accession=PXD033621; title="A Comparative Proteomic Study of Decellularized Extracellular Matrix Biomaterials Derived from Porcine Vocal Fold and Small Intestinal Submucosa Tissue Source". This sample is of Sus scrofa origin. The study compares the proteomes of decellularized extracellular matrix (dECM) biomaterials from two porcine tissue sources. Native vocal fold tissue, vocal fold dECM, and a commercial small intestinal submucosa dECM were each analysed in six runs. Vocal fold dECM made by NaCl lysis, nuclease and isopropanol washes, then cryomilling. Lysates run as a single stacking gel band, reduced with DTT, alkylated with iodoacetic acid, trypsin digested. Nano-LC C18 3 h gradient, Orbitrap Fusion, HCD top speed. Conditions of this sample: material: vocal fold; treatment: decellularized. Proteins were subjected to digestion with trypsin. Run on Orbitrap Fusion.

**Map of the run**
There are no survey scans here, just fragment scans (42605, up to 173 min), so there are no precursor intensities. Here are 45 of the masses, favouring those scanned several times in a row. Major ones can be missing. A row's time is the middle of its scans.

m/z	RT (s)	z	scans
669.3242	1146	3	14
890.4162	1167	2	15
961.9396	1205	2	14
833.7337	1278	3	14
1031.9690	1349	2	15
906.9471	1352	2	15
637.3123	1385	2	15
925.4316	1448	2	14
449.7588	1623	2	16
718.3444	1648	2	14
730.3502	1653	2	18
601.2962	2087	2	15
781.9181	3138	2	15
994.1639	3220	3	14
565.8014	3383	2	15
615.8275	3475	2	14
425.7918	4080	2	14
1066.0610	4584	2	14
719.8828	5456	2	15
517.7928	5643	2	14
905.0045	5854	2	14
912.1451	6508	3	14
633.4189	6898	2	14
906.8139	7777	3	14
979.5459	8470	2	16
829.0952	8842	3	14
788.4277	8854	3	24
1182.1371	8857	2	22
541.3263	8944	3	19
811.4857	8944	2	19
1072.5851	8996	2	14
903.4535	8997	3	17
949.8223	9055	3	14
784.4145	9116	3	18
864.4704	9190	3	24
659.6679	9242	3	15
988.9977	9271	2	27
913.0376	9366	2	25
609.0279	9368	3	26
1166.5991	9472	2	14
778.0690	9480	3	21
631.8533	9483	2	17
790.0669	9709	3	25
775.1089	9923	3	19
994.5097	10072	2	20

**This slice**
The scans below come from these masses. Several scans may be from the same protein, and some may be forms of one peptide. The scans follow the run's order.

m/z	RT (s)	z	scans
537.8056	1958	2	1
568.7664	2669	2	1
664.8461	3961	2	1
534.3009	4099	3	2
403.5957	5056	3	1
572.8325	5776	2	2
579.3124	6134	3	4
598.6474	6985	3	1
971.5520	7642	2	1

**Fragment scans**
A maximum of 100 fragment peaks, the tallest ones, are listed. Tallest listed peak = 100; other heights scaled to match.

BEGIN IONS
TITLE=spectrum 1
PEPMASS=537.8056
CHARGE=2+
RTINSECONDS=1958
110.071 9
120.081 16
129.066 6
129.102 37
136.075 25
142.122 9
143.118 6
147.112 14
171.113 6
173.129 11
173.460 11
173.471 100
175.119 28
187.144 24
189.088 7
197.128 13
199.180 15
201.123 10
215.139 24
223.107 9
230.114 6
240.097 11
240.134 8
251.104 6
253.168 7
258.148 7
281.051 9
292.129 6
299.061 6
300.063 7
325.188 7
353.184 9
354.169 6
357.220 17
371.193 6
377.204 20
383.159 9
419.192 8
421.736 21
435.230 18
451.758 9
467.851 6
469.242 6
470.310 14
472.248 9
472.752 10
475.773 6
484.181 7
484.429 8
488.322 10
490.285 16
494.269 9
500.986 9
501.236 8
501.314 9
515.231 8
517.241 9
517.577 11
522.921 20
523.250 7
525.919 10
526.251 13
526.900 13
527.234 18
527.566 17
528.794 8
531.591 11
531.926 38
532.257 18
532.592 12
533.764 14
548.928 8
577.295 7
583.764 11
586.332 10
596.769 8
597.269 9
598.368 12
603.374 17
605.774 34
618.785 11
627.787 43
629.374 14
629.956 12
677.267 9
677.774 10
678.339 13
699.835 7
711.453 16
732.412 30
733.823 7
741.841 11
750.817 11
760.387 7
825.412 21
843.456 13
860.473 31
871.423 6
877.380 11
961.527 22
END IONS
Best hit: LTQEIITEK
ID confidence: 99%
Annotation: 147.112 y1, 377.204 y3, 490.285 y4, 603.374 y5, 732.412 y6, 860.473 y7, 961.527 y8, 215.139 b2, 472.248 b4, 129.102 y1-18, 258.148 y2-18, 843.456 y7-17, 421.736 y7-18^2, 472.752 y8-17^2, 197.128 b2-18, 325.188 b3-18, 187.144 a2, 528.794 p-18^2, 353.184 internal QEI-18, 371.193 internal QEI

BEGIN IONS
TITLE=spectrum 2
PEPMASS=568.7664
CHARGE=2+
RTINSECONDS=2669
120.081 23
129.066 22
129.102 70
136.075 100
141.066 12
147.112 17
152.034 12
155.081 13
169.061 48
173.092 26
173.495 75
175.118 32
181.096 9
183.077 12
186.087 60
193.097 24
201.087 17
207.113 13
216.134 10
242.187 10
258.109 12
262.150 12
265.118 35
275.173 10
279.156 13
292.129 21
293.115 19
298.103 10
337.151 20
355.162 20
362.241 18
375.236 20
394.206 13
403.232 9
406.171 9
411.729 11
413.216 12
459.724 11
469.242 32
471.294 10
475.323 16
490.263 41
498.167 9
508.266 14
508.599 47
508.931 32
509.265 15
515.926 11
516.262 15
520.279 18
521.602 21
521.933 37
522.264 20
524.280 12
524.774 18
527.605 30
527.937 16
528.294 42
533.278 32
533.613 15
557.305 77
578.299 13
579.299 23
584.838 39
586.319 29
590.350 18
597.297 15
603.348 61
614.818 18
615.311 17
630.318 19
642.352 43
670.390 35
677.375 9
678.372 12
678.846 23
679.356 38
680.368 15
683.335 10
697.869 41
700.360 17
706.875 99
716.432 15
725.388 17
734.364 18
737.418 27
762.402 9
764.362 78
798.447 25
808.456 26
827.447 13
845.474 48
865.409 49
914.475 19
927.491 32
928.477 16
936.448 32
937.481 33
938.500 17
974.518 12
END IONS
Best hit: EAATC[Carboxymethyl]LDLSR
ID confidence: 99%
Annotation: 175.118 y1, 262.150 y2, 375.236 y3, 490.263 y4, 603.348 y5, 764.362 y6, 865.409 y7, 936.448 y8, 201.087 b2, 586.319 y5-17, 459.724 y8-18^2, 183.077 b2-18, 355.162 b4-18, 173.092 a2
Probable second peptide in the scan: YEELQSLAGK/2 at m/z 569.29, with 147.112 y1, 275.173 y3, 293.115 b2, 716.432 y7, 845.474 y8, 974.518 y9

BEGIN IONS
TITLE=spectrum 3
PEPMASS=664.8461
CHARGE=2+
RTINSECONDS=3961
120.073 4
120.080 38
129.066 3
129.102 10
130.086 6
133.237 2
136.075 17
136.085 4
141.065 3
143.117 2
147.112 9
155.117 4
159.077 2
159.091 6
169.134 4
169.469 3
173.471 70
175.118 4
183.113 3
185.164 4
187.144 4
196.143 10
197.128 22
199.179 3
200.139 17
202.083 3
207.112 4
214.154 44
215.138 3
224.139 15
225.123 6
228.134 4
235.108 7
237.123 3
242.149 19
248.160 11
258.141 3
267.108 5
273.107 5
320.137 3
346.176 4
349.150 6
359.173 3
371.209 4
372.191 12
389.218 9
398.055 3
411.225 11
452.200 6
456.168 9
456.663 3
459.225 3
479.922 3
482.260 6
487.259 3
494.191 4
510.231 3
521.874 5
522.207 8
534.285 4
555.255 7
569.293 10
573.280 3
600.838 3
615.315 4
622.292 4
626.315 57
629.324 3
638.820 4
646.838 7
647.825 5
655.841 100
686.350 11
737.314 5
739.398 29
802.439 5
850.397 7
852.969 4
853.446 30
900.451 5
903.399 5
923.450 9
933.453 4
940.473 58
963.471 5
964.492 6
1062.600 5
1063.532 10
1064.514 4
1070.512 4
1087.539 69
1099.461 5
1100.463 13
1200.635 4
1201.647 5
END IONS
Best hit: QLFSNLGSAYTK
ID confidence: 99%
Annotation: 147.112 y1, 248.160 y2, 411.225 y3, 482.260 y4, 569.293 y5, 626.315 y6, 739.398 y7, 853.446 y8, 940.473 y9, 1087.539 y10, 1200.635 y11, 242.149 b2, 389.218 b3, 129.102 y1-18, 130.086 y1-17, 923.450 y9-17, 1070.512 y10-17, 224.139 b2-18, 225.123 b2-17, 371.209 b3-18, 372.191 b3-17, 459.225 b4-17, 686.350 b6-17, 900.451 b9-18, 214.154 a2, 655.841 p-18^2, 141.065 internal SA-18, 159.077 internal SA, 200.139 internal NL-28, 202.083 internal SN, 207.112 internal FS-28, 228.134 internal NL, 235.108 internal FS, 349.150 internal FSN, 120.080 imm. F, 136.075 imm. Y, 1201.647 y11 isotope

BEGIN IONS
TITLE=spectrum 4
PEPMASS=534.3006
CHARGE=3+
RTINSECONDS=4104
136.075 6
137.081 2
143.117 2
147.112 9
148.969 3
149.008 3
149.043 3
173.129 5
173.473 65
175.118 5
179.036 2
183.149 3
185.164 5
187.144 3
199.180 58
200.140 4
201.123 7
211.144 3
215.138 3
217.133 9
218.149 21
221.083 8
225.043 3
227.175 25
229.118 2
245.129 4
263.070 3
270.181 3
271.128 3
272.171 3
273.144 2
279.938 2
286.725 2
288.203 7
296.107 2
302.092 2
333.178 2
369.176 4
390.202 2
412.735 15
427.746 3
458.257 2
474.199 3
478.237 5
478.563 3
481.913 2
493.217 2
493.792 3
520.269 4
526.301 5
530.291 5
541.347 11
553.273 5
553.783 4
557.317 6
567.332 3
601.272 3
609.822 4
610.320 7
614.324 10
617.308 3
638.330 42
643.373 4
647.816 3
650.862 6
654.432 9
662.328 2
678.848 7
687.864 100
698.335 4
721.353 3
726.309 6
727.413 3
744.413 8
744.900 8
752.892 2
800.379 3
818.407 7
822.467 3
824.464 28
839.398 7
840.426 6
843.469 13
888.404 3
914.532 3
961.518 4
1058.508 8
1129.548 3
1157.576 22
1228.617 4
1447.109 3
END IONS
Best hit: LIVGLMRPPAYGDAK
ID confidence: 99%
Annotation: 147.112 y1, 218.149 y2, 333.178 y3, 390.202 y4, 721.353 y7, 818.407 y8, 553.273 y10^2, 609.822 y11^2, 638.330 y12^2, 687.864 y13^2, 744.413 y14^2, 227.175 b2, 200.140 y2-18, 201.123 y2-17, 800.379 y8-18, 678.848 y13-18^2, 199.180 a2, 270.181 internal IVG, 458.257 internal GLMR, 136.075 imm. Y

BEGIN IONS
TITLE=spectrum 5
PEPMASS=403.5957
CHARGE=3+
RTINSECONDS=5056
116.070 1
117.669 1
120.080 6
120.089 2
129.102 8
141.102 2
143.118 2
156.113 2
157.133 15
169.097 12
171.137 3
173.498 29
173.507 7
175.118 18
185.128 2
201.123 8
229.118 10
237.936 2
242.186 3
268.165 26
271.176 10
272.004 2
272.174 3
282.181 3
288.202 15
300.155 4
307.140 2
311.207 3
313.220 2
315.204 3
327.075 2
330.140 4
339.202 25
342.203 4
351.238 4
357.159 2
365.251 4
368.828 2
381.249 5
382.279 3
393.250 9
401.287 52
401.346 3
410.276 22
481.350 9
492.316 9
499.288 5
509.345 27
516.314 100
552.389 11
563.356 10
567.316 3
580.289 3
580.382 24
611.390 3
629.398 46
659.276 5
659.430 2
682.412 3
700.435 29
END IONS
Best hit: KLPAVALDLLR
ID confidence: 99%
Annotation: 175.118 y1, 288.202 y2, 401.287 y3, 516.314 y4, 629.398 y5, 315.204 y5^2, 700.435 y6, 242.186 b2, 410.276 b4, 509.345 b5, 580.382 b6, 271.176 y2-17, 499.288 y4-17, 611.390 y5-18, 393.250 b4-17, 492.316 b5-17, 563.356 b6-17, 282.181 b6-17^2, 382.279 a4, 481.350 a5, 552.389 a6, 141.102 internal PA-28, 157.133 internal AL-28, 169.097 internal PA, 185.128 internal AL, 201.123 internal LD-28, 229.118 internal LD, 268.165 internal PAV, 300.155 internal ALD, 339.202 internal PAVA, 342.203 internal LDL, 381.249 internal LPAV, 567.316 internal PAVALD

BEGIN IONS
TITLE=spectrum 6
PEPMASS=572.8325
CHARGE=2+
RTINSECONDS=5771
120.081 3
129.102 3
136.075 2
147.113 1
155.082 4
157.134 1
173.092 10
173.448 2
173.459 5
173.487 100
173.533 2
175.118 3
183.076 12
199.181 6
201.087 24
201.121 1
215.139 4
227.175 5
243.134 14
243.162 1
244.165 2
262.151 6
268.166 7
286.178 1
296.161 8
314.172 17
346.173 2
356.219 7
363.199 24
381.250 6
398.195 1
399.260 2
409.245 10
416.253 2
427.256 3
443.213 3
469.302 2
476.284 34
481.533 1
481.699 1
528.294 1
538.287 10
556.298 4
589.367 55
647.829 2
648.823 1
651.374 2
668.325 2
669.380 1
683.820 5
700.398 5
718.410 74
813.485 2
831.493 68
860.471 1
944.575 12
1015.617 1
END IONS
Best hit: EAILELITSR
ID confidence: 99%
Annotation: 175.118 y1, 262.151 y2, 363.199 y3, 476.284 y4, 589.367 y5, 718.410 y6, 831.493 y7, 416.253 y7^2, 944.575 y8, 1015.617 y9, 201.087 b2, 314.172 b3, 427.256 b4, 556.298 b5, 669.380 b6, 346.173 y3-17, 700.398 y6-18, 813.485 y7-18, 183.076 b2-18, 296.161 b3-18, 409.245 b4-18, 538.287 b5-18, 651.374 b6-18, 173.092 a2, 286.178 a3, 399.260 a4, 199.181 internal IL-28, 215.139 internal IT, 227.175 internal IL, 243.134 internal LE, 356.219 internal ILE, 469.302 internal ILEL

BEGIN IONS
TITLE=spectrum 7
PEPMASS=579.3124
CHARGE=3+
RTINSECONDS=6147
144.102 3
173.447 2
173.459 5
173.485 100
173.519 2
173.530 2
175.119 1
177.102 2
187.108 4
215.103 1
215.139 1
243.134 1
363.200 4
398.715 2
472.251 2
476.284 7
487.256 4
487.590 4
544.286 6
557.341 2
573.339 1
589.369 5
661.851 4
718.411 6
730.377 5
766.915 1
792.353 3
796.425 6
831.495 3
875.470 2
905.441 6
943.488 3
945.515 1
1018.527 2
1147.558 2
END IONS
Compared with scan 6, this peptide measures about 591.26 Da heavier. Shared peaks include that scan's y1, y3, y4, y5, y6 and y7. Moved by the same mass: scan 6's b2 to 792.353 (b8 here), b3 to 905.441 (b9 here), b4 to 1018.527 (b10 here), b5 to 1147.558 (b11 here).
Best hit: GFGSDKEAILELITSR
ID confidence: 90%
Annotation: 175.119 y1, 363.200 y3, 476.284 y4, 589.369 y5, 718.411 y6, 831.495 y7, 792.353 b8, 905.441 b9, 1018.527 b10, 1147.558 b11, 177.102 a2

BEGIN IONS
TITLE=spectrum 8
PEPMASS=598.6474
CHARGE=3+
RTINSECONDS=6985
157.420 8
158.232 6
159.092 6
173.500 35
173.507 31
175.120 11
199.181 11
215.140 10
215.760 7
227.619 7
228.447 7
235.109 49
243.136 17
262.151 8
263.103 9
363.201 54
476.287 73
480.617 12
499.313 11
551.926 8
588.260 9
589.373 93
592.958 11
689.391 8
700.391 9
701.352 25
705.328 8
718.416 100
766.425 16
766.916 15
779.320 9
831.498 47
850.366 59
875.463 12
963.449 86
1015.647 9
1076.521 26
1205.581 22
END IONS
Compared with scan 7, this peptide measures about 58.00 Da heavier. The peaks in common include scan 7's y1, y3, y4, y5, y6 and y7. Shifted by that mass: that scan's b8 to 850.366, b9 to 963.449, b10 to 1076.521, b11 to 1205.581.
Best hit: GFGSDK[Carboxymethyl]EAILELITSR
ID confidence: 50%
Annotation: 175.120 y1, 262.151 y2, 363.201 y3, 476.287 y4, 589.373 y5, 718.416 y6, 831.498 y7, 766.916 y13^2, 779.320 b7, 850.366 b8, 963.449 b9, 1076.521 b10, 1205.581 b11, 499.313 y9-18^2, 215.140 internal IT, 243.136 internal LE

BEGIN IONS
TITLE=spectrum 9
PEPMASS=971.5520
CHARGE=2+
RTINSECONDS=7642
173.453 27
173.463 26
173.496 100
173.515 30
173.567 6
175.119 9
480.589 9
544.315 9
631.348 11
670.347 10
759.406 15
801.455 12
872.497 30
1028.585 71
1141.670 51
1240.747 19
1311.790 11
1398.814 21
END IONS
Best hit: LTTDLSAVLGVLQSQQLR
ID confidence: 99%
Annotation: 175.119 y1, 544.315 y4, 631.348 y5, 759.406 y6, 872.497 y7, 1028.585 y9, 1141.670 y10, 1240.747 y11, 1311.790 y12, 1398.814 y13

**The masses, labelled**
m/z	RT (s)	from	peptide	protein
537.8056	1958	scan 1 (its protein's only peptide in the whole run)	LTQEIITEK	Cadherin domain-containing protein (A0A8D0QMC6) (rests on one peptide)
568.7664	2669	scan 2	EAATC[Carboxymethyl]LDLSR	MYBBP1A
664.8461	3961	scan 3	QLFSNLGSAYTK	FAM3D
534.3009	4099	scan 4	LIVGLMRPPAYGDAK	Annexin (A0A8D0RSK3)
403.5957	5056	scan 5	KLPAVALDLLR	MYBBP1A
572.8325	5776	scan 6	EAILELITSR	Annexin (A0A8D0RSK3)
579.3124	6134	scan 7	GFGSDKEAILELITSR	Annexin (A0A8D0RSK3)
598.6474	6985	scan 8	GFGSDK[Carboxymethyl]EAILELITSR (uncertain)	Annexin (A0A8D0RSK3), if the peptide is right
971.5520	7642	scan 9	LTTDLSAVLGVLQSQQLR	MYBBP1A

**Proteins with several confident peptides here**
- Scans 2, 5 and 9: 3 peptides of MYB binding protein 1a (MYBBP1A, A0A8D1UDT0). These scans cover residues 267-277, 996-1005 and 1135-1152 of its 1530 residues.
- Scans 4, 6 and 7: 3 peptides of Annexin (A0A8D0RSK3). These scans cover residues 38-53 and 88-102 of its 676 residues. Scan 8 may belong here too.